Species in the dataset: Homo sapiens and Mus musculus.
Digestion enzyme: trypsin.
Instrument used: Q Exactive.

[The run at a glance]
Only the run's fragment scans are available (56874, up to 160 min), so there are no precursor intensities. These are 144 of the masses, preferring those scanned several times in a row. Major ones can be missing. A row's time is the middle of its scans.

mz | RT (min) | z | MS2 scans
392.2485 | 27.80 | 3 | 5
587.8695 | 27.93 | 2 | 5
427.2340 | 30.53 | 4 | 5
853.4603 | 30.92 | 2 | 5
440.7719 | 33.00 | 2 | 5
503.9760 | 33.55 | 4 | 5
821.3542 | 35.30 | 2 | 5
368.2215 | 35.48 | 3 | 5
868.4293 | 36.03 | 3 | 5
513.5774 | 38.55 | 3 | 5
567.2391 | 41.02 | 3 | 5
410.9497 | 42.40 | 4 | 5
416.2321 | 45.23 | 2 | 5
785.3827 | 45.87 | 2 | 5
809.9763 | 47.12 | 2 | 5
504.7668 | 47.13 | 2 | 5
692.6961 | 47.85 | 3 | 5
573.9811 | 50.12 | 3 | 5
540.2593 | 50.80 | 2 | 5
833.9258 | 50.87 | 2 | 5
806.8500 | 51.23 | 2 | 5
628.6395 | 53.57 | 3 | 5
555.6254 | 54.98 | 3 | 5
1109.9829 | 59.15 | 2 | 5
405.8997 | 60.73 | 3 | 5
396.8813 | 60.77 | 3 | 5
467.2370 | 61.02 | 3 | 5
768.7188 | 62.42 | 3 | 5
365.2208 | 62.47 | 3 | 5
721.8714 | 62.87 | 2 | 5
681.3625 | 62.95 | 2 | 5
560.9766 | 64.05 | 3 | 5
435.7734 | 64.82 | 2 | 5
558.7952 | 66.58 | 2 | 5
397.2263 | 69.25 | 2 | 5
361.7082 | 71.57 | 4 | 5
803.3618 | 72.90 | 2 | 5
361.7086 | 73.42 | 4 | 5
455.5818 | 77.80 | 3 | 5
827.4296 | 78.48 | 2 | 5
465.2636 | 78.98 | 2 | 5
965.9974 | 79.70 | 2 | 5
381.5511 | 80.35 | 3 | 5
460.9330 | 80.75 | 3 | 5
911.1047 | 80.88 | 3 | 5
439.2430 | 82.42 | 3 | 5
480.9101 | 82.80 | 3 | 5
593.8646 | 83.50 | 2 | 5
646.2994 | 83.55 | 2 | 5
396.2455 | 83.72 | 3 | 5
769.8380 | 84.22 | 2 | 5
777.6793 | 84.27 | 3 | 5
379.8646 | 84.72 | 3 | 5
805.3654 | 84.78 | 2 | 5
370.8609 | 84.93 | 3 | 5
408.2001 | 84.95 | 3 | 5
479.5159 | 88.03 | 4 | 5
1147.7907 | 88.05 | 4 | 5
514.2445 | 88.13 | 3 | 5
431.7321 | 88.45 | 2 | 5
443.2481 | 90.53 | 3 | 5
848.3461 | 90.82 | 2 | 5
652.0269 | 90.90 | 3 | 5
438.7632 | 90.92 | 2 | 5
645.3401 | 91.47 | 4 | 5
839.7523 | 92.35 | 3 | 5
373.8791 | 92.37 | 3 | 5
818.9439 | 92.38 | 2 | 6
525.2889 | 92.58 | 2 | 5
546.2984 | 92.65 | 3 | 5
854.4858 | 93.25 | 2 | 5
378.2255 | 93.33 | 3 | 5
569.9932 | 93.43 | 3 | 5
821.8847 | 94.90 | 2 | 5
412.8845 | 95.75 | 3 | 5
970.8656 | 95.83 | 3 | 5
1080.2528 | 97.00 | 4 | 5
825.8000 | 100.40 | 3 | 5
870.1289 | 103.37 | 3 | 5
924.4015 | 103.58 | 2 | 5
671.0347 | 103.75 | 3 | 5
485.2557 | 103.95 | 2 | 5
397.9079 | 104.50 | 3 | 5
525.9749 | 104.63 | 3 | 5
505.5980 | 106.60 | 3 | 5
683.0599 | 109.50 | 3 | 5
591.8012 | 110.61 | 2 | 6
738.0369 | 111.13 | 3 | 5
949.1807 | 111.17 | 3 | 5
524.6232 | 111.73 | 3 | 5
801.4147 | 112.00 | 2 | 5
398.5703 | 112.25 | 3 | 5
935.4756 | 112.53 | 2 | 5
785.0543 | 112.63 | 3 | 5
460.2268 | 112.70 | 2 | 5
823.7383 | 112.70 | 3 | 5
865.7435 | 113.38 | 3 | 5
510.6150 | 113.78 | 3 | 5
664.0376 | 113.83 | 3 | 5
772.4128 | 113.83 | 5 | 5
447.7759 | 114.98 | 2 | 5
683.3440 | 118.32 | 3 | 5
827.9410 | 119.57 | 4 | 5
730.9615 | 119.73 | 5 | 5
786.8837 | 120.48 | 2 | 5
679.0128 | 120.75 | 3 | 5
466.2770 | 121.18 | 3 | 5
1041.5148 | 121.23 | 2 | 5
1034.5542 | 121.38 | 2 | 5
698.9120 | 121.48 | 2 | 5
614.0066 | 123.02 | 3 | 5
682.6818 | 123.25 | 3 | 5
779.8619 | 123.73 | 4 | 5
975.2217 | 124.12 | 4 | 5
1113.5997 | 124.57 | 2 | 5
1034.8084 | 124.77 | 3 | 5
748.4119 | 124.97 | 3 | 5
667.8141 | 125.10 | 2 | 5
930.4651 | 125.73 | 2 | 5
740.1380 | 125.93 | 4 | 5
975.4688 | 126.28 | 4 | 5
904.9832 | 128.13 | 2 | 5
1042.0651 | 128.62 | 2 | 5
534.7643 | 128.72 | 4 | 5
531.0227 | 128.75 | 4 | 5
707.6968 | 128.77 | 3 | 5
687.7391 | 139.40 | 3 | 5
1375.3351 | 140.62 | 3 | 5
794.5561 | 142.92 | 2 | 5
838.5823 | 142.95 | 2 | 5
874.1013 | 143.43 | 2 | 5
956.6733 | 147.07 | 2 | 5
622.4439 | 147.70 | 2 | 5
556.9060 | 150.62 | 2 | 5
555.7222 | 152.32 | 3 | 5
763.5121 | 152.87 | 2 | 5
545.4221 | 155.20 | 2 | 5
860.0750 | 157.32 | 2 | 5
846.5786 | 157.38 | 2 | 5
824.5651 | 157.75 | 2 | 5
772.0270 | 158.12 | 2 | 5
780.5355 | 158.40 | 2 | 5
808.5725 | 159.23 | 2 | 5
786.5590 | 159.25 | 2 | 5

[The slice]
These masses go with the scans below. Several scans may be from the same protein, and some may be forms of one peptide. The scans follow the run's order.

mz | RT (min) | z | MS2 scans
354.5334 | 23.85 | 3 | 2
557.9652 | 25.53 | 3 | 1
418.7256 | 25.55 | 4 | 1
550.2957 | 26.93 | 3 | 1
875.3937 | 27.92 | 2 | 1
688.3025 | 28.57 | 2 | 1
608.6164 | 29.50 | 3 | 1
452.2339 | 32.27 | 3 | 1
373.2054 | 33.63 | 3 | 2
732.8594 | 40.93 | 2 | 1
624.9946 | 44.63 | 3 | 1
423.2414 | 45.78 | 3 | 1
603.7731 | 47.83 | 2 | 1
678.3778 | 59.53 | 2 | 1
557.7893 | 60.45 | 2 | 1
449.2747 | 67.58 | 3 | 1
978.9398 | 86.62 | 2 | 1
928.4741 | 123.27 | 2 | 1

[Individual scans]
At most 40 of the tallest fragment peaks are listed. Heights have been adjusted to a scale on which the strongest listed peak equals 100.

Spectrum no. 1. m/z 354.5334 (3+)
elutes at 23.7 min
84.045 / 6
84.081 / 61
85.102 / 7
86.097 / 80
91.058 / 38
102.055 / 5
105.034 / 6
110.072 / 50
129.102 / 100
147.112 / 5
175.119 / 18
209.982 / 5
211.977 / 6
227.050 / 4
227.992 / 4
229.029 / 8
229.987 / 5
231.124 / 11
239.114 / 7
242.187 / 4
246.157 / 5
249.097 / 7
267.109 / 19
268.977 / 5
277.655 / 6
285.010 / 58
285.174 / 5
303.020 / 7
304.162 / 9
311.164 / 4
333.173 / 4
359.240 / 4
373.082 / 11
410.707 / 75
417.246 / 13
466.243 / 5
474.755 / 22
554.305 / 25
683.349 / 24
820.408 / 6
Best match: LKHEHIER
Match confidence: near certain, 99%
Not ruled out: none close
Source protein: Rho GTPase-activating protein 35 (ARHGAP35, Q9NRY4)
Peak assignments:
84.045 / 6 (immonium E-H2O)
84.081 / 61 (immonium K-NH3)
85.102 / 7 (?)
86.097 / 80 (immonium L/I)
91.058 / 38 (?)
102.055 / 5 (immonium E)
105.034 / 6 (?)
110.072 / 50 (immonium H)
129.102 / 100 (?)
147.112 / 5 (?)
175.119 / 18 (y1)
209.982 / 5 (?)
211.977 / 6 (?)
227.050 / 4 (?)
227.992 / 4 (?)
229.029 / 8 (?)
229.987 / 5 (?)
231.124 / 11 (?)
239.114 / 7 (internal-HE-CO)
242.187 / 4 (b2)
246.157 / 5 (?)
249.097 / 7 (internal-HE-H2O)
267.109 / 19 (internal-HE)
268.977 / 5 (?)
277.655 / 6 (y4++)
285.010 / 58 (?)
285.174 / 5 (?)
303.020 / 7 (?)
304.162 / 9 (y2)
311.164 / 4 (?)
333.173 / 4 (y5-H2O++)
359.240 / 4 (?)
373.082 / 11 (?)
410.707 / 75 (y6++)
417.246 / 13 (y3)
466.243 / 5 (y7-NH3++)
474.755 / 22 (y7++)
554.305 / 25 (y4)
683.349 / 24 (y5)
820.408 / 6 (y6)

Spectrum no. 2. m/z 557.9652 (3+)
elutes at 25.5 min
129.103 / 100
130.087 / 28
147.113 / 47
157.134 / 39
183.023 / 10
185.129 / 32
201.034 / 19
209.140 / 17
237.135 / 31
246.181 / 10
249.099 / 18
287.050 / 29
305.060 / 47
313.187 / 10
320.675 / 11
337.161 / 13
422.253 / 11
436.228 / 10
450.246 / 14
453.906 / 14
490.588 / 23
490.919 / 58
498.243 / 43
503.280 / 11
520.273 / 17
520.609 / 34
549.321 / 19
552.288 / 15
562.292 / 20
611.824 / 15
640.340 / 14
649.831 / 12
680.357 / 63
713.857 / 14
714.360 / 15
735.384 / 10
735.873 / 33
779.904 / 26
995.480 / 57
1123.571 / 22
Best match: LAQHVKPEEHEQVK
Match confidence: near certain, 99%
Not ruled out: none close
Source protein: Uveal autoantigen with coiled-coil domains and ankyrin repeats (UACA, Q9BZF9)
Peak assignments:
129.103 / 100 (y1-H2O)
130.087 / 28 (y1-NH3)
147.113 / 47 (y1)
157.134 / 39 (a2)
183.023 / 10 (?)
185.129 / 32 (b2)
201.034 / 19 (?)
209.140 / 17 (internal-HV-CO)
237.135 / 31 (internal-HV)
246.181 / 10 (y2)
249.099 / 18 (?)
287.050 / 29 (?)
305.060 / 47 (?)
313.187 / 10 (b3)
320.675 / 11 (y5++)
337.161 / 13 (internal-AQH)
422.253 / 11 (a4)
436.228 / 10 (internal-AQHV)
450.246 / 14 (b4)
453.906 / 14 (y11+++)
490.588 / 23 (?)
490.919 / 58 (?)
498.243 / 43 (y8++)
503.280 / 11 (y4)
520.273 / 17 (y13+++)
520.609 / 34 (?)
549.321 / 19 (b5)
552.288 / 15 (precursor-NH3+++)
562.292 / 20 (y9++)
611.824 / 15 (y10++)
640.340 / 14 (y5)
649.831 / 12 (b11++)
680.357 / 63 (y11++)
713.857 / 14 (b12++)
714.360 / 15 (b12++ isotope)
735.384 / 10 (y12-H2O++)
735.873 / 33 (y12-NH3++)
779.904 / 26 (y13++)
995.480 / 57 (y8)
1123.571 / 22 (y9)

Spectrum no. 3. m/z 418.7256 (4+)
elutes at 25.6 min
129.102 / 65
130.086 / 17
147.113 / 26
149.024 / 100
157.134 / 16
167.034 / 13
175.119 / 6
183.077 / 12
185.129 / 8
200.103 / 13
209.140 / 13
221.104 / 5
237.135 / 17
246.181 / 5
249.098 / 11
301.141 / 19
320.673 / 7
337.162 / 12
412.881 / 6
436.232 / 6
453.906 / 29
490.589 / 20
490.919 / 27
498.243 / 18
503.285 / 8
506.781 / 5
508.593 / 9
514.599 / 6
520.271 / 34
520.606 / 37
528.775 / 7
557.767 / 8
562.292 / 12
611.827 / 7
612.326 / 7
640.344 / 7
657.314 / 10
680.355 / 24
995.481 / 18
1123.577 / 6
The same neutral mass as scan 2, in a different charge state and at about the same time. Recurring here: that scan's y8, y8++, y9, y9++, y10++, y11++, y11+++ and y13+++.
Best match: LAQHVKPEEHEQVK
Match confidence: near certain, 99%
Not ruled out: none close
Source protein: Uveal autoantigen with coiled-coil domains and ankyrin repeats (UACA, Q9BZF9)
Peak assignments:
129.102 / 65 (y1-H2O)
130.086 / 17 (y1-NH3)
147.113 / 26 (y1)
149.024 / 100 (?)
157.134 / 16 (a2)
167.034 / 13 (?)
175.119 / 6 (?)
183.077 / 12 (?)
185.129 / 8 (b2)
200.103 / 13 (?)
209.140 / 13 (?)
221.104 / 5 (?)
237.135 / 17 (?)
246.181 / 5 (y2)
249.098 / 11 (?)
301.141 / 19 (?)
320.673 / 7 (y5++)
337.162 / 12 (internal-AQH)
412.881 / 6 (?)
436.232 / 6 (internal-AQHV)
453.906 / 29 (y11+++)
490.589 / 20 (?)
490.919 / 27 (?)
498.243 / 18 (y8++)
503.285 / 8 (y4)
506.781 / 5 (?)
508.593 / 9 (?)
514.599 / 6 (?)
520.271 / 34 (y13+++)
520.606 / 37 (y13+++ isotope)
528.775 / 7 (?)
557.767 / 8 (?)
562.292 / 12 (y9++)
611.827 / 7 (y10++)
612.326 / 7 (y10++ isotope)
640.344 / 7 (y5)
657.314 / 10 (?)
680.355 / 24 (y11++)
995.481 / 18 (y8)
1123.577 / 6 (y9)

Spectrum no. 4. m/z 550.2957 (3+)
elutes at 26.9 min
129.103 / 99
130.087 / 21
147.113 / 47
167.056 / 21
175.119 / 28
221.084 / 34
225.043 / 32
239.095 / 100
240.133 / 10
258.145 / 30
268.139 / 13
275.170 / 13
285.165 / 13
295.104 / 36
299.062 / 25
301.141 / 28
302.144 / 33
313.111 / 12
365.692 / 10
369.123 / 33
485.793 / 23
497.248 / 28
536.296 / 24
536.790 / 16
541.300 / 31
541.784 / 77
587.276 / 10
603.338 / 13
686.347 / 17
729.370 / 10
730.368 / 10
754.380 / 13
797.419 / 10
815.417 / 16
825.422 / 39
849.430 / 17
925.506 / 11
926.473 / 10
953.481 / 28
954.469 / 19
Best match: KDQSQVLTQSKEEK isolated at M+1
Match confidence: likely, 80%
Not ruled out: other - long shot, 20%
Source protein: AP-4 complex subunit epsilon-1 (AP4E1, Q9UPM8), if the peptide is right
Peak assignments:
129.103 / 99 (y1-H2O)
130.087 / 21 (y1-NH3)
147.113 / 47 (y1)
167.056 / 21 (?)
175.119 / 28 (?)
221.084 / 34 (?)
225.043 / 32 (?)
239.095 / 100 (?)
240.133 / 10 (?)
258.145 / 30 (y2-H2O)
268.139 / 13 (?)
275.170 / 13 (?)
285.165 / 13 (?)
295.104 / 36 (?)
299.062 / 25 (?)
301.141 / 28 (?)
302.144 / 33 (?)
313.111 / 12 (?)
365.692 / 10 (y6-H2O++)
369.123 / 33 (?)
485.793 / 23 (?)
497.248 / 28 (?)
536.296 / 24 (?)
536.790 / 16 (?)
541.300 / 31 (?)
541.784 / 77 (?)
587.276 / 10 (b5)
603.338 / 13 (?)
686.347 / 17 (b6)
729.370 / 10 (?)
730.368 / 10 (y6-H2O)
754.380 / 13 (?)
797.419 / 10 (?)
815.417 / 16 (?)
825.422 / 39 (?)
849.430 / 17 (y7)
925.506 / 11 (?)
926.473 / 10 (?)
953.481 / 28 (?)
954.469 / 19 (?)

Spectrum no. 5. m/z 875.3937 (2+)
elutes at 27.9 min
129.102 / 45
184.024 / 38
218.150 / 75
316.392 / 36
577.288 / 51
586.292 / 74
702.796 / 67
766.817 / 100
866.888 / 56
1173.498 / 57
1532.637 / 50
Best match: RKDADVEDEDTEEAK
Match confidence: toss-up, 60%
Not ruled out: other - toss-up, 40%
Source protein: RNA helicase aquarius (AQR, O60306), if the peptide is right
Peak assignments:
129.102 / 45 (y1-H2O)
184.024 / 38 (?)
218.150 / 75 (y2)
316.392 / 36 (?)
577.288 / 51 (y5)
586.292 / 74 (b5)
702.796 / 67 (?)
766.817 / 100 (b13++)
866.888 / 56 (precursor-NH3++)
1173.498 / 57 (b10)
1532.637 / 50 (b13)

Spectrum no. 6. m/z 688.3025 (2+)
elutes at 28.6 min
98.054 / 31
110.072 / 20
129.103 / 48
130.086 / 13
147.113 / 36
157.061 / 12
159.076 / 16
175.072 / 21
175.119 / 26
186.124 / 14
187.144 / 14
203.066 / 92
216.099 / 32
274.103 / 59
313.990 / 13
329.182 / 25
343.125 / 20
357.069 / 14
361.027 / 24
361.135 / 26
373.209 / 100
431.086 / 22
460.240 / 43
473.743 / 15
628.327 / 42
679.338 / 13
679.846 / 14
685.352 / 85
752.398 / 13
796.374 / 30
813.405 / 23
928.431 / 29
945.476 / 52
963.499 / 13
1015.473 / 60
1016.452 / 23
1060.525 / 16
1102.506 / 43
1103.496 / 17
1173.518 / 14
Best match: SDASSDQGPASPEK
Match confidence: near certain, 99%
Not ruled out: none close
Source protein: Bridge-like lipid transfer protein family member 3A (BLTP3A, Q6BDS2)
Peak assignments:
98.054 / 31 (?)
110.072 / 20 (?)
129.103 / 48 (y1-H2O)
130.086 / 13 (y1-NH3)
147.113 / 36 (y1)
157.061 / 12 (?)
159.076 / 16 (internal-AS)
175.072 / 21 (a2)
175.119 / 26 (?)
186.124 / 14 (?)
187.144 / 14 (?)
203.066 / 92 (b2)
216.099 / 32 (?)
274.103 / 59 (b3)
313.990 / 13 (?)
329.182 / 25 (?)
343.125 / 20 (b4-H2O)
357.069 / 14 (?)
361.027 / 24 (?)
361.135 / 26 (b4)
373.209 / 100 (y3)
431.086 / 22 (?)
460.240 / 43 (y4)
473.743 / 15 (?)
628.327 / 42 (y6)
679.338 / 13 (?)
679.846 / 14 (?)
685.352 / 85 (y7)
752.398 / 13 (?)
796.374 / 30 (y8-NH3)
813.405 / 23 (y8)
928.431 / 29 (y9)
945.476 / 52 (?)
963.499 / 13 (?)
1015.473 / 60 (y10)
1016.452 / 23 (?)
1060.525 / 16 (?)
1102.506 / 43 (y11)
1103.496 / 17 (?)
1173.518 / 14 (?)

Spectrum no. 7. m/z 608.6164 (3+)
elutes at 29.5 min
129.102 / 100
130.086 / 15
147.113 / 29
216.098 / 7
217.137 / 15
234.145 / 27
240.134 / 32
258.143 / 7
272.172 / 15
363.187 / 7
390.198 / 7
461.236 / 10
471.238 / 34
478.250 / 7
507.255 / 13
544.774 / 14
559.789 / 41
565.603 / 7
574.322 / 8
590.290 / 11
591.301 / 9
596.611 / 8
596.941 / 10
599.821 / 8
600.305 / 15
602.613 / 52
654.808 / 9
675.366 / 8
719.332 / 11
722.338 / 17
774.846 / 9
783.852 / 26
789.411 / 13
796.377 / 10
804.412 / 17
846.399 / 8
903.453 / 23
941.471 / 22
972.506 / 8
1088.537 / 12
Best match: EKEEESQNKMEEVSK
Match confidence: near certain, 99%
Not ruled out: none close
Source protein: Uveal autoantigen with coiled-coil domains and ankyrin repeats (UACA, Q9BZF9)
Peak assignments:
129.102 / 100 (y1-H2O)
130.086 / 15 (y1-NH3)
147.113 / 29 (y1)
216.098 / 7 (?)
217.137 / 15 (?)
234.145 / 27 (y2)
240.134 / 32 (b2-H2O)
258.143 / 7 (b2)
272.172 / 15 (?)
363.187 / 7 (?)
390.198 / 7 (?)
461.236 / 10 (?)
471.238 / 34 (?)
478.250 / 7 (?)
507.255 / 13 (?)
544.774 / 14 (?)
559.789 / 41 (?)
565.603 / 7 (y14+++)
574.322 / 8 (?)
590.290 / 11 (y10++)
591.301 / 9 (y5)
596.611 / 8 (?)
596.941 / 10 (?)
599.821 / 8 (?)
600.305 / 15 (?)
602.613 / 52 (precursor-H2O+++)
654.808 / 9 (y11++)
675.366 / 8 (?)
719.332 / 11 (y12++)
722.338 / 17 (y6)
774.846 / 9 (y13-H2O++)
783.852 / 26 (y13++)
789.411 / 13 (?)
796.377 / 10 (?)
804.412 / 17 (?)
846.399 / 8 (?)
903.453 / 23 (?)
941.471 / 22 (?)
972.506 / 8 (?)
1088.537 / 12 (?)
Probably mixed in: VSQNSQLANEK, charge 2, m/z 609.31; its peaks: y3 = 390.198; y4 = 461.236; y5 = 574.322; y7 = 789.411; y8 = 903.453

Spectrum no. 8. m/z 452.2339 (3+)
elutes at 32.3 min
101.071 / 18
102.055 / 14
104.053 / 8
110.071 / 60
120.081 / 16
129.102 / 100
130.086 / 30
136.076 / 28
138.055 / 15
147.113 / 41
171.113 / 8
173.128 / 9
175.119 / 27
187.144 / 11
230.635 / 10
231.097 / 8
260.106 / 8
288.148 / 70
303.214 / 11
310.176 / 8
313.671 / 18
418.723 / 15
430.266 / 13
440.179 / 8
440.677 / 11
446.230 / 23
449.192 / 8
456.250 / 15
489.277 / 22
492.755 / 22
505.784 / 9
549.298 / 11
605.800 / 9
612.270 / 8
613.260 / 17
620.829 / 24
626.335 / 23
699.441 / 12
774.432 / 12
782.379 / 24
Best match: QELMQVHGEKR
Match confidence: near certain, 99%
Not ruled out: none close
Source protein: Golgin subfamily A member 3 (GOLGA3, Q08378)
Peak assignments:
101.071 / 18 (a1)
102.055 / 14 (immonium E)
104.053 / 8 (immonium M)
110.071 / 60 (immonium H)
120.081 / 16 (?)
129.102 / 100 (?)
130.086 / 30 (?)
136.076 / 28 (?)
138.055 / 15 (?)
147.113 / 41 (?)
171.113 / 8 (?)
173.128 / 9 (?)
175.119 / 27 (y1)
187.144 / 11 (?)
230.635 / 10 (?)
231.097 / 8 (?)
260.106 / 8 (?)
288.148 / 70 (?)
303.214 / 11 (y2)
310.176 / 8 (?)
313.671 / 18 (y5++)
418.723 / 15 (y7-NH3++)
430.266 / 13 (?)
440.179 / 8 (?)
440.677 / 11 (?)
446.230 / 23 (precursor-H2O+++)
449.192 / 8 (?)
456.250 / 15 (?)
489.277 / 22 (y4)
492.755 / 22 (y8++)
505.784 / 9 (?)
549.298 / 11 (y9++)
605.800 / 9 (?)
612.270 / 8 (?)
613.260 / 17 (b5-NH3)
620.829 / 24 (?)
626.335 / 23 (y5)
699.441 / 12 (?)
774.432 / 12 (?)
782.379 / 24 (?)

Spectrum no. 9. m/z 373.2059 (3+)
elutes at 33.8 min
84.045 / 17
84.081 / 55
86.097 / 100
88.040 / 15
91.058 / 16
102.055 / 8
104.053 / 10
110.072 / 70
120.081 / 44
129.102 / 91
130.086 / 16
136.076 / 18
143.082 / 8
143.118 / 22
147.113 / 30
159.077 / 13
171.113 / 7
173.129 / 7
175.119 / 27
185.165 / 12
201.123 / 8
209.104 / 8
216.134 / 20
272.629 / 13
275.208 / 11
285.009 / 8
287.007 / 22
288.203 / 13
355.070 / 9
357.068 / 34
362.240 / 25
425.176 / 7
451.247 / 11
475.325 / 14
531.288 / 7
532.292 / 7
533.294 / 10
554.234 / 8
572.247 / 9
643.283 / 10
Best match: DAHTFALSKK
Match confidence: near certain, 99%
Not ruled out: none close
Source protein: Rho GTPase-activating protein 35 (ARHGAP35, Q9NRY4)
Peak assignments:
84.045 / 17 (?)
84.081 / 55 (immonium K-NH3)
86.097 / 100 (immonium L/I)
88.040 / 15 (a1)
91.058 / 16 (?)
102.055 / 8 (?)
104.053 / 10 (?)
110.072 / 70 (immonium H)
120.081 / 44 (immonium F)
129.102 / 91 (y1-H2O)
130.086 / 16 (y1-NH3)
136.076 / 18 (?)
143.082 / 8 (?)
143.118 / 22 (?)
147.113 / 30 (y1)
159.077 / 13 (a2)
171.113 / 7 (?)
173.129 / 7 (internal-LS-CO)
175.119 / 27 (?)
185.165 / 12 (?)
201.123 / 8 (internal-LS)
209.104 / 8 (internal-AH)
216.134 / 20 (internal-SK)
272.629 / 13 (?)
275.208 / 11 (y2)
285.009 / 8 (?)
287.007 / 22 (?)
288.203 / 13 (?)
355.070 / 9 (?)
357.068 / 34 (?)
362.240 / 25 (y3)
425.176 / 7 (b4)
451.247 / 11 (?)
475.325 / 14 (y4)
531.288 / 7 (?)
532.292 / 7 (?)
533.294 / 10 (?)
554.234 / 8 (b5-H2O)
572.247 / 9 (b5)
643.283 / 10 (b6)

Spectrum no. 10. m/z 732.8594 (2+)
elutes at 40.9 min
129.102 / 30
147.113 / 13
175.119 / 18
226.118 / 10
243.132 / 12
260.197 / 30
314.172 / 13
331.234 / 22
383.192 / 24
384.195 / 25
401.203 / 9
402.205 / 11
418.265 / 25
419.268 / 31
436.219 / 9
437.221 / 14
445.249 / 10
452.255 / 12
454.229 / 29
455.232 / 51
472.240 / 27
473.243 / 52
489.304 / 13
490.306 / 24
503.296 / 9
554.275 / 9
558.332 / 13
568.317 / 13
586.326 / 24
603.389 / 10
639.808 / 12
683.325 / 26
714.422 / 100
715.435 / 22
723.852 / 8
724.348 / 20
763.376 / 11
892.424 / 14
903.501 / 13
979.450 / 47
Best match: VSGNKSEMESLQR
Match confidence: near certain, 99%
Not ruled out: none close
Source protein: Rho GTPase-activating protein 35 (ARHGAP35, Q9NRY4)
Peak assignments:
129.102 / 30 (?)
147.113 / 13 (?)
175.119 / 18 (y1)
226.118 / 10 (b3-H2O)
243.132 / 12 (?)
260.197 / 30 (?)
314.172 / 13 (?)
331.234 / 22 (?)
383.192 / 24 (?)
384.195 / 25 (?)
401.203 / 9 (?)
402.205 / 11 (?)
418.265 / 25 (?)
419.268 / 31 (?)
436.219 / 9 (?)
437.221 / 14 (?)
445.249 / 10 (?)
452.255 / 12 (?)
454.229 / 29 (?)
455.232 / 51 (?)
472.240 / 27 (?)
473.243 / 52 (?)
489.304 / 13 (?)
490.306 / 24 (?)
503.296 / 9 (y4)
554.275 / 9 (y9++)
558.332 / 13 (?)
568.317 / 13 (?)
586.326 / 24 (?)
603.389 / 10 (?)
639.808 / 12 (y11++)
683.325 / 26 (y12++)
714.422 / 100 (?)
715.435 / 22 (?)
723.852 / 8 (precursor-H2O++)
724.348 / 20 (precursor-NH3++)
763.376 / 11 (y6)
892.424 / 14 (y7)
903.501 / 13 (?)
979.450 / 47 (y8)

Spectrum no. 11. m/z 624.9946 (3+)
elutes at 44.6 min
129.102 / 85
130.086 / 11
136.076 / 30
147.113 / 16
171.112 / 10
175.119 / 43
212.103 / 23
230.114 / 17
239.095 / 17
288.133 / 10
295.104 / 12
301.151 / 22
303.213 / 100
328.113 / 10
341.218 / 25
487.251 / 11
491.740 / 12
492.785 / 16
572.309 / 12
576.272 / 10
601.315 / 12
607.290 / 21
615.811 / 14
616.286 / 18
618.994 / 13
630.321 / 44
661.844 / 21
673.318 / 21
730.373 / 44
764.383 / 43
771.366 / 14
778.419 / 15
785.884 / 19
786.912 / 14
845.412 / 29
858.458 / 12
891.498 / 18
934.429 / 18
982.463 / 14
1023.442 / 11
Best match: ASAALHNIIHSQPDDKR
Match confidence: near certain, 99%
Not ruled out: none close
Source protein: Adenomatous polyposis coli protein (APC, P25054)
Peak assignments:
129.102 / 85 (?)
130.086 / 11 (?)
136.076 / 30 (?)
147.113 / 16 (?)
171.112 / 10 (?)
175.119 / 43 (y1)
212.103 / 23 (b3-H2O)
230.114 / 17 (b3)
239.095 / 17 (?)
288.133 / 10 (?)
295.104 / 12 (?)
301.151 / 22 (b4)
303.213 / 100 (y2)
328.113 / 10 (internal-PDD)
341.218 / 25 (internal-NII)
487.251 / 11 (?)
491.740 / 12 (y8++)
492.785 / 16 (?)
572.309 / 12 (?)
576.272 / 10 (?)
601.315 / 12 (y16+++)
607.290 / 21 (?)
615.811 / 14 (?)
616.286 / 18 (?)
618.994 / 13 (precursor-H2O+++)
630.321 / 44 (y5)
661.844 / 21 (y11++)
673.318 / 21 (?)
730.373 / 44 (y12++)
764.383 / 43 (?)
771.366 / 14 (?)
778.419 / 15 (b8)
785.884 / 19 (b15++)
786.912 / 14 (y13++)
845.412 / 29 (y7)
858.458 / 12 (?)
891.498 / 18 (b9)
934.429 / 18 (?)
982.463 / 14 (y8)
1023.442 / 11 (?)

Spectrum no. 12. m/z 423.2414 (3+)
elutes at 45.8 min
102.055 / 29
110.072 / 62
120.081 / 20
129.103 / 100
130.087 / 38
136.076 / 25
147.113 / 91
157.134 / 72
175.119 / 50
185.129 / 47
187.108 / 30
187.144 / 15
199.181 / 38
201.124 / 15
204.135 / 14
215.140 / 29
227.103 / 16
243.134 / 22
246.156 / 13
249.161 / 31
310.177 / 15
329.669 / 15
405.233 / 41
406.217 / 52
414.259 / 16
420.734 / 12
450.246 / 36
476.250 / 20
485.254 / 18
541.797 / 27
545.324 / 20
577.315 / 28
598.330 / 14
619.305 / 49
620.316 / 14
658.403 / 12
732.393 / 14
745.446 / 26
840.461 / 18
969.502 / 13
Best match: LALELEHEKGK isolated at M+1
Match confidence: near certain, 99%
Not ruled out: none close
Source protein: Golgin subfamily A member 3 (GOLGA3, Q08378)
Peak assignments:
102.055 / 29 (immonium E)
110.072 / 62 (immonium H)
120.081 / 20 (?)
129.103 / 100 (y1-H2O)
130.087 / 38 (y1-NH3)
136.076 / 25 (?)
147.113 / 91 (y1)
157.134 / 72 (a2)
175.119 / 50 (?)
185.129 / 47 (b2)
187.108 / 30 (y2-NH3)
187.144 / 15 (?)
199.181 / 38 (?)
201.124 / 15 (?)
204.135 / 14 (y2)
215.140 / 29 (internal-LE-CO)
227.103 / 16 (?)
243.134 / 22 (internal-LE)
246.156 / 13 (?)
249.161 / 31 (?)
310.177 / 15 (?)
329.669 / 15 (?)
405.233 / 41 (?)
406.217 / 52 (?)
414.259 / 16 (?)
420.734 / 12 (y7++)
450.246 / 36 (?)
476.250 / 20 (y8-H2O++)
485.254 / 18 (y8++)
541.797 / 27 (y9++)
545.324 / 20 (?)
577.315 / 28 (y10++)
598.330 / 14 (y5)
619.305 / 49 (?)
620.316 / 14 (?)
658.403 / 12 (?)
732.393 / 14 (?)
745.446 / 26 (?)
840.461 / 18 (y7)
969.502 / 13 (y8)

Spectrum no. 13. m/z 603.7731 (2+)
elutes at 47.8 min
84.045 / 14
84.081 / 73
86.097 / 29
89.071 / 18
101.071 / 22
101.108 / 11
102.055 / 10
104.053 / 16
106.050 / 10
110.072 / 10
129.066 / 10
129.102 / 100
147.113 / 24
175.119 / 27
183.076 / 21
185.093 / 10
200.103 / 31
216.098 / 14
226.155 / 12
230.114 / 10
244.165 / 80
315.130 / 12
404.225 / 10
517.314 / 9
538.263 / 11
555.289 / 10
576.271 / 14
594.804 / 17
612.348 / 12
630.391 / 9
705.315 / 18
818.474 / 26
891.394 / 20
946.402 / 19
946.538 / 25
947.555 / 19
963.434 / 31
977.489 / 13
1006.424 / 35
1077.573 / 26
Best match: QAQQVMEGTGAS
Match confidence: very likely, 90%
Not ruled out: none close
Source protein: CCR4-NOT transcription complex subunit 1 (CNOT1, A5YKK6)
Peak assignments:
84.045 / 14 (immonium E-H2O)
84.081 / 73 (?)
86.097 / 29 (?)
89.071 / 18 (?)
101.071 / 22 (a1)
101.108 / 11 (?)
102.055 / 10 (immonium E)
104.053 / 16 (immonium M)
106.050 / 10 (y1)
110.072 / 10 (?)
129.066 / 10 (?)
129.102 / 100 (?)
147.113 / 24 (?)
175.119 / 27 (?)
183.076 / 21 (b2-NH3)
185.093 / 10 (?)
200.103 / 31 (b2)
216.098 / 14 (y3-H2O)
226.155 / 12 (?)
230.114 / 10 (?)
244.165 / 80 (?)
315.130 / 12 (?)
404.225 / 10 (?)
517.314 / 9 (?)
538.263 / 11 (b5-NH3)
555.289 / 10 (b5)
576.271 / 14 (?)
594.804 / 17 (?)
612.348 / 12 (?)
630.391 / 9 (?)
705.315 / 18 (?)
818.474 / 26 (?)
891.394 / 20 (?)
946.402 / 19 (?)
946.538 / 25 (?)
947.555 / 19 (?)
963.434 / 31 (?)
977.489 / 13 (?)
1006.424 / 35 (?)
1077.573 / 26 (?)
Probably mixed in: KMQSTLISAAR, charge 2, m/z 603.34; its peaks: y1 = 175.119; y4 = 404.225; y6 = 630.391; y8 = 818.474; y9 = 946.538; y10 = 1077.573

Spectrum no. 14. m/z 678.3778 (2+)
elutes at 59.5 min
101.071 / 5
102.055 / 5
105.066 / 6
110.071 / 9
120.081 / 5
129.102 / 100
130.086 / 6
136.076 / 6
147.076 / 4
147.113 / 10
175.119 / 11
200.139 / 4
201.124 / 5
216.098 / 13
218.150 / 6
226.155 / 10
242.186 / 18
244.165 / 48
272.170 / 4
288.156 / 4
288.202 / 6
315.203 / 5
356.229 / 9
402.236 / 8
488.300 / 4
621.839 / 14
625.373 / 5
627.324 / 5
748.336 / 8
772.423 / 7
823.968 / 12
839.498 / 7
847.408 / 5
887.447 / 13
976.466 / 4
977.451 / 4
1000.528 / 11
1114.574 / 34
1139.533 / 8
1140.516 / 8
Best match: LKNLDEQLSAPK
Match confidence: near certain, 99%
Not ruled out: none close
Source protein: CCR4-NOT transcription complex subunit 1 (CNOT1, A5YKK6)
Peak assignments:
101.071 / 5 (immonium Q)
102.055 / 5 (immonium E)
105.066 / 6 (?)
110.071 / 9 (?)
120.081 / 5 (?)
129.102 / 100 (y1-H2O)
130.086 / 6 (y1-NH3)
136.076 / 6 (?)
147.076 / 4 (?)
147.113 / 10 (y1)
175.119 / 11 (?)
200.139 / 4 (?)
201.124 / 5 (internal-LS)
216.098 / 13 (?)
218.150 / 6 (?)
226.155 / 10 (y2-H2O)
242.186 / 18 (b2)
244.165 / 48 (y2)
272.170 / 4 (?)
288.156 / 4 (?)
288.202 / 6 (?)
315.203 / 5 (y3)
356.229 / 9 (b3)
402.236 / 8 (y4)
488.300 / 4 (?)
621.839 / 14 (y11++)
625.373 / 5 (y6-H2O)
627.324 / 5 (?)
748.336 / 8 (?)
772.423 / 7 (y7)
823.968 / 12 (?)
839.498 / 7 (?)
847.408 / 5 (?)
887.447 / 13 (y8)
976.466 / 4 (?)
977.451 / 4 (?)
1000.528 / 11 (y9)
1114.574 / 34 (y10)
1139.533 / 8 (?)
1140.516 / 8 (?)

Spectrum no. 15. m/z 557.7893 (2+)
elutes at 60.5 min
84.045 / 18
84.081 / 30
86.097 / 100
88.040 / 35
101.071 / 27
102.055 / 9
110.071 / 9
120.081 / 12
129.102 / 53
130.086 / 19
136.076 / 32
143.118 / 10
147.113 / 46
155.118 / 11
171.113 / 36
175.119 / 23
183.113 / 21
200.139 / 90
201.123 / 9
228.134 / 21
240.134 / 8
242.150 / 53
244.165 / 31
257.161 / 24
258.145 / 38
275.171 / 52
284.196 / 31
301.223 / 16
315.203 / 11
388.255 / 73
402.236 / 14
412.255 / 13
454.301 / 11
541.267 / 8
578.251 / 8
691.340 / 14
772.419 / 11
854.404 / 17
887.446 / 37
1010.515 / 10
Against scan 14, the neutral mass is about 241.18 Da lighter. Recurring here: that scan's y1, y2, y3, y4, y7 and y8.
Best match: NLDEQLSAPK
Match confidence: near certain, 99%
Not ruled out: none close
Source protein: CCR4-NOT transcription complex subunit 1 (CNOT1, A5YKK6)
Peak assignments:
84.045 / 18 (immonium E-H2O)
84.081 / 30 (immonium K-NH3)
86.097 / 100 (immonium L/I)
88.040 / 35 (immonium D)
101.071 / 27 (immonium Q)
102.055 / 9 (immonium E)
110.071 / 9 (?)
120.081 / 12 (?)
129.102 / 53 (y1-H2O)
130.086 / 19 (y1-NH3)
136.076 / 32 (?)
143.118 / 10 (?)
147.113 / 46 (y1)
155.118 / 11 (?)
171.113 / 36 (?)
175.119 / 23 (?)
183.113 / 21 (?)
200.139 / 90 (a2)
201.123 / 9 (?)
228.134 / 21 (b2)
240.134 / 8 (?)
242.150 / 53 (?)
244.165 / 31 (y2)
257.161 / 24 (?)
258.145 / 38 (?)
275.171 / 52 (?)
284.196 / 31 (?)
301.223 / 16 (?)
315.203 / 11 (y3)
388.255 / 73 (?)
402.236 / 14 (y4)
412.255 / 13 (?)
454.301 / 11 (?)
541.267 / 8 (?)
578.251 / 8 (?)
691.340 / 14 (?)
772.419 / 11 (y7)
854.404 / 17 (?)
887.446 / 37 (y8)
1010.515 / 10 (?)

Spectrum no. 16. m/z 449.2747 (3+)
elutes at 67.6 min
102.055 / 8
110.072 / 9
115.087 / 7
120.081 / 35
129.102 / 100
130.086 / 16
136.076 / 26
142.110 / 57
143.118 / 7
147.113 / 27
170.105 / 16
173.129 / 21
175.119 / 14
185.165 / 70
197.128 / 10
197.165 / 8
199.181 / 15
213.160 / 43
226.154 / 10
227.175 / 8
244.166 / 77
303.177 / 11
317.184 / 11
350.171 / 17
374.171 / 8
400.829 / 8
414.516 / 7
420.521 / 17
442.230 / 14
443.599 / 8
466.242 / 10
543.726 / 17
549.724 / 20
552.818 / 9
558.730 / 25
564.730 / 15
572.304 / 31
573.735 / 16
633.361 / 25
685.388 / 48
Best match: KLLETKPEFLK
Match confidence: very likely, 90%
Not ruled out: none close
Source protein: Rho GTPase-activating protein 35 (ARHGAP35, Q9NRY4)
Peak assignments:
102.055 / 8 (immonium E)
110.072 / 9 (?)
115.087 / 7 (?)
120.081 / 35 (immonium F)
129.102 / 100 (y1-H2O)
130.086 / 16 (y1-NH3)
136.076 / 26 (?)
142.110 / 57 (?)
143.118 / 7 (?)
147.113 / 27 (y1)
170.105 / 16 (?)
173.129 / 21 (?)
175.119 / 14 (?)
185.165 / 70 (?)
197.128 / 10 (?)
197.165 / 8 (?)
199.181 / 15 (?)
213.160 / 43 (?)
226.154 / 10 (?)
227.175 / 8 (?)
244.166 / 77 (?)
303.177 / 11 (?)
317.184 / 11 (y5++)
350.171 / 17 (?)
374.171 / 8 (?)
400.829 / 8 (?)
414.516 / 7 (?)
420.521 / 17 (?)
442.230 / 14 (?)
443.599 / 8 (precursor-NH3+++)
466.242 / 10 (?)
543.726 / 17 (?)
549.724 / 20 (?)
552.818 / 9 (y9++)
558.730 / 25 (?)
564.730 / 15 (?)
572.304 / 31 (?)
573.735 / 16 (?)
633.361 / 25 (y5)
685.388 / 48 (?)

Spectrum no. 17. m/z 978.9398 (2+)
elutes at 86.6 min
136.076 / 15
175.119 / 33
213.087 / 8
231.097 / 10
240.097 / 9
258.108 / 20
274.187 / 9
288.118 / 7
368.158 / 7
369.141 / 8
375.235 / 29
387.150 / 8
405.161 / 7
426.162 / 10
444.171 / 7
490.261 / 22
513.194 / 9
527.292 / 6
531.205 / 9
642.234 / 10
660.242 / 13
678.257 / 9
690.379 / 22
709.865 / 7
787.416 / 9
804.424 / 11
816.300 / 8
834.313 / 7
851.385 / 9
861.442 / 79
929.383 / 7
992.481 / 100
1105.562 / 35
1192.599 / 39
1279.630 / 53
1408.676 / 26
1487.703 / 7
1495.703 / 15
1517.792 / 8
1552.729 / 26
Best match: SSTEGSESSIMGNSIDTVR
Match confidence: very likely, 90%
Not ruled out: none close
Source protein: Centrosomal protein of 97 kDa (CEP97, Q8IW35)
Peak assignments:
136.076 / 15 (?)
175.119 / 33 (y1)
213.087 / 8 (internal-TE-H2O)
231.097 / 10 (internal-TE)
240.097 / 9 (?)
258.108 / 20 (b3-H2O)
274.187 / 9 (y2)
288.118 / 7 (internal-TEG)
368.158 / 7 (?)
369.141 / 8 (?)
375.235 / 29 (y3)
387.150 / 8 (b4-H2O)
405.161 / 7 (b4)
426.162 / 10 (?)
444.171 / 7 (b5-H2O)
490.261 / 22 (y4)
513.194 / 9 (?)
527.292 / 6 (?)
531.205 / 9 (b6-H2O)
642.234 / 10 (?)
660.242 / 13 (b7-H2O)
678.257 / 9 (b7)
690.379 / 22 (y6)
709.865 / 7 (?)
787.416 / 9 (?)
804.424 / 11 (y7)
816.300 / 8 (?)
834.313 / 7 (b9-H2O)
851.385 / 9 (?)
861.442 / 79 (y8)
929.383 / 7 (?)
992.481 / 100 (y9)
1105.562 / 35 (y10)
1192.599 / 39 (y11)
1279.630 / 53 (y12)
1408.676 / 26 (y13)
1487.703 / 7 (?)
1495.703 / 15 (y14)
1517.792 / 8 (?)
1552.729 / 26 (y15)

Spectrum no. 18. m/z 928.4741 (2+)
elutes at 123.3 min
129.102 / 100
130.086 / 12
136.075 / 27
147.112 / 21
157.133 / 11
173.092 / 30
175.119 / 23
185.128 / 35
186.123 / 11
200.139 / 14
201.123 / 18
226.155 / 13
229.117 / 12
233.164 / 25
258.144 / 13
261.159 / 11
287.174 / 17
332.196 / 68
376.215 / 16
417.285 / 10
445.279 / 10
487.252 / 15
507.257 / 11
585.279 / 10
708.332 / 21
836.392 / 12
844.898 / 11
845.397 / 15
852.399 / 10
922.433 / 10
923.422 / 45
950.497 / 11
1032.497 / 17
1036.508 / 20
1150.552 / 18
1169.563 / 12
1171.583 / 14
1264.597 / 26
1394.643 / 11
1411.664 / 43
Best match: IAFIFNNLSQSNMTQK
Match confidence: near certain, 99%
Not ruled out: none close
Source protein: CCR4-NOT transcription complex subunit 1 (CNOT1, A5YKK6)
Peak assignments:
129.102 / 100 (y1-H2O)
130.086 / 12 (y1-NH3)
136.075 / 27 (?)
147.112 / 21 (y1)
157.133 / 11 (a2)
173.092 / 30 (?)
175.119 / 23 (?)
185.128 / 35 (b2)
186.123 / 11 (?)
200.139 / 14 (?)
201.123 / 18 (internal-LS)
226.155 / 13 (?)
229.117 / 12 (?)
233.164 / 25 (internal-FI-CO)
258.144 / 13 (y2-NH3)
261.159 / 11 (internal-FI)
287.174 / 17 (?)
332.196 / 68 (b3)
376.215 / 16 (y3)
417.285 / 10 (a4)
445.279 / 10 (b4)
487.252 / 15 (?)
507.257 / 11 (y4)
585.279 / 10 (?)
708.332 / 21 (y6)
836.392 / 12 (y7)
844.898 / 11 (?)
845.397 / 15 (?)
852.399 / 10 (?)
922.433 / 10 (?)
923.422 / 45 (y8)
950.497 / 11 (?)
1032.497 / 17 (?)
1036.508 / 20 (y9)
1150.552 / 18 (y10)
1169.563 / 12 (?)
1171.583 / 14 (?)
1264.597 / 26 (y11)
1394.643 / 11 (y12-NH3)
1411.664 / 43 (y12)

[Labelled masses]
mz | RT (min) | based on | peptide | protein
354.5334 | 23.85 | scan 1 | LKHEHIER | ARHGAP35
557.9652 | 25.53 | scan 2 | LAQHVKPEEHEQVK | UACA
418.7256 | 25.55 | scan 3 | LAQHVKPEEHEQVK | UACA
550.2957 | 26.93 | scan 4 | KDQSQVLTQSKEEK isolated at M+1 (uncertain) | AP4E1, if the peptide is right
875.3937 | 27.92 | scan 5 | RKDADVEDEDTEEAK (uncertain) | AQR, if the peptide is right
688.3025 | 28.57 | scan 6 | SDASSDQGPASPEK | BLTP3A
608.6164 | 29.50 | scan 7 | EKEEESQNKMEEVSK | UACA
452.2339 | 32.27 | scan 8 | QELMQVHGEKR | GOLGA3
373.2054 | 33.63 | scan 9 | DAHTFALSKK | ARHGAP35
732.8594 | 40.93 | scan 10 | VSGNKSEMESLQR | ARHGAP35
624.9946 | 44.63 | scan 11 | ASAALHNIIHSQPDDKR | APC
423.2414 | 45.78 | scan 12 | LALELEHEKGK isolated at M+1 | GOLGA3
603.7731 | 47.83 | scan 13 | QAQQVMEGTGAS | CNOT1
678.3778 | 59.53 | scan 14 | LKNLDEQLSAPK | CNOT1
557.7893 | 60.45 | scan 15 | NLDEQLSAPK | CNOT1
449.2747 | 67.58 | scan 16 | KLLETKPEFLK | ARHGAP35
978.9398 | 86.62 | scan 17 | SSTEGSESSIMGNSIDTVR | CEP97
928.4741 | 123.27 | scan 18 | IAFIFNNLSQSNMTQK | CNOT1

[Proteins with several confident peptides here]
- Scans 1, 9, 10 and 16: 4 peptides of Rho GTPase-activating protein 35 (ARHGAP35, Q9NRY4). These scans cover residues 212-221, 328-335, 368-378 and 1285-1297 of its 1499 residues.
- Scans 2, 3 and 7: 2 peptides of Uveal autoantigen with coiled-coil domains and ankyrin repeats (UACA, Q9BZF9). These scans cover residues 678-691 and 1189-1203 of its 1416 residues.
- Scans 8 and 12: 2 peptides of Golgin subfamily A member 3 (GOLGA3, Q08378). These scans cover residues 885-895 and 1110-1120 of its 1498 residues.
- Scans 13, 14, 15 and 18: 4 peptides of CCR4-NOT transcription complex subunit 1 (CNOT1, A5YKK6). These scans cover residues 1099-1114, 1309-1320 and 2365-2376 of its 2376 residues.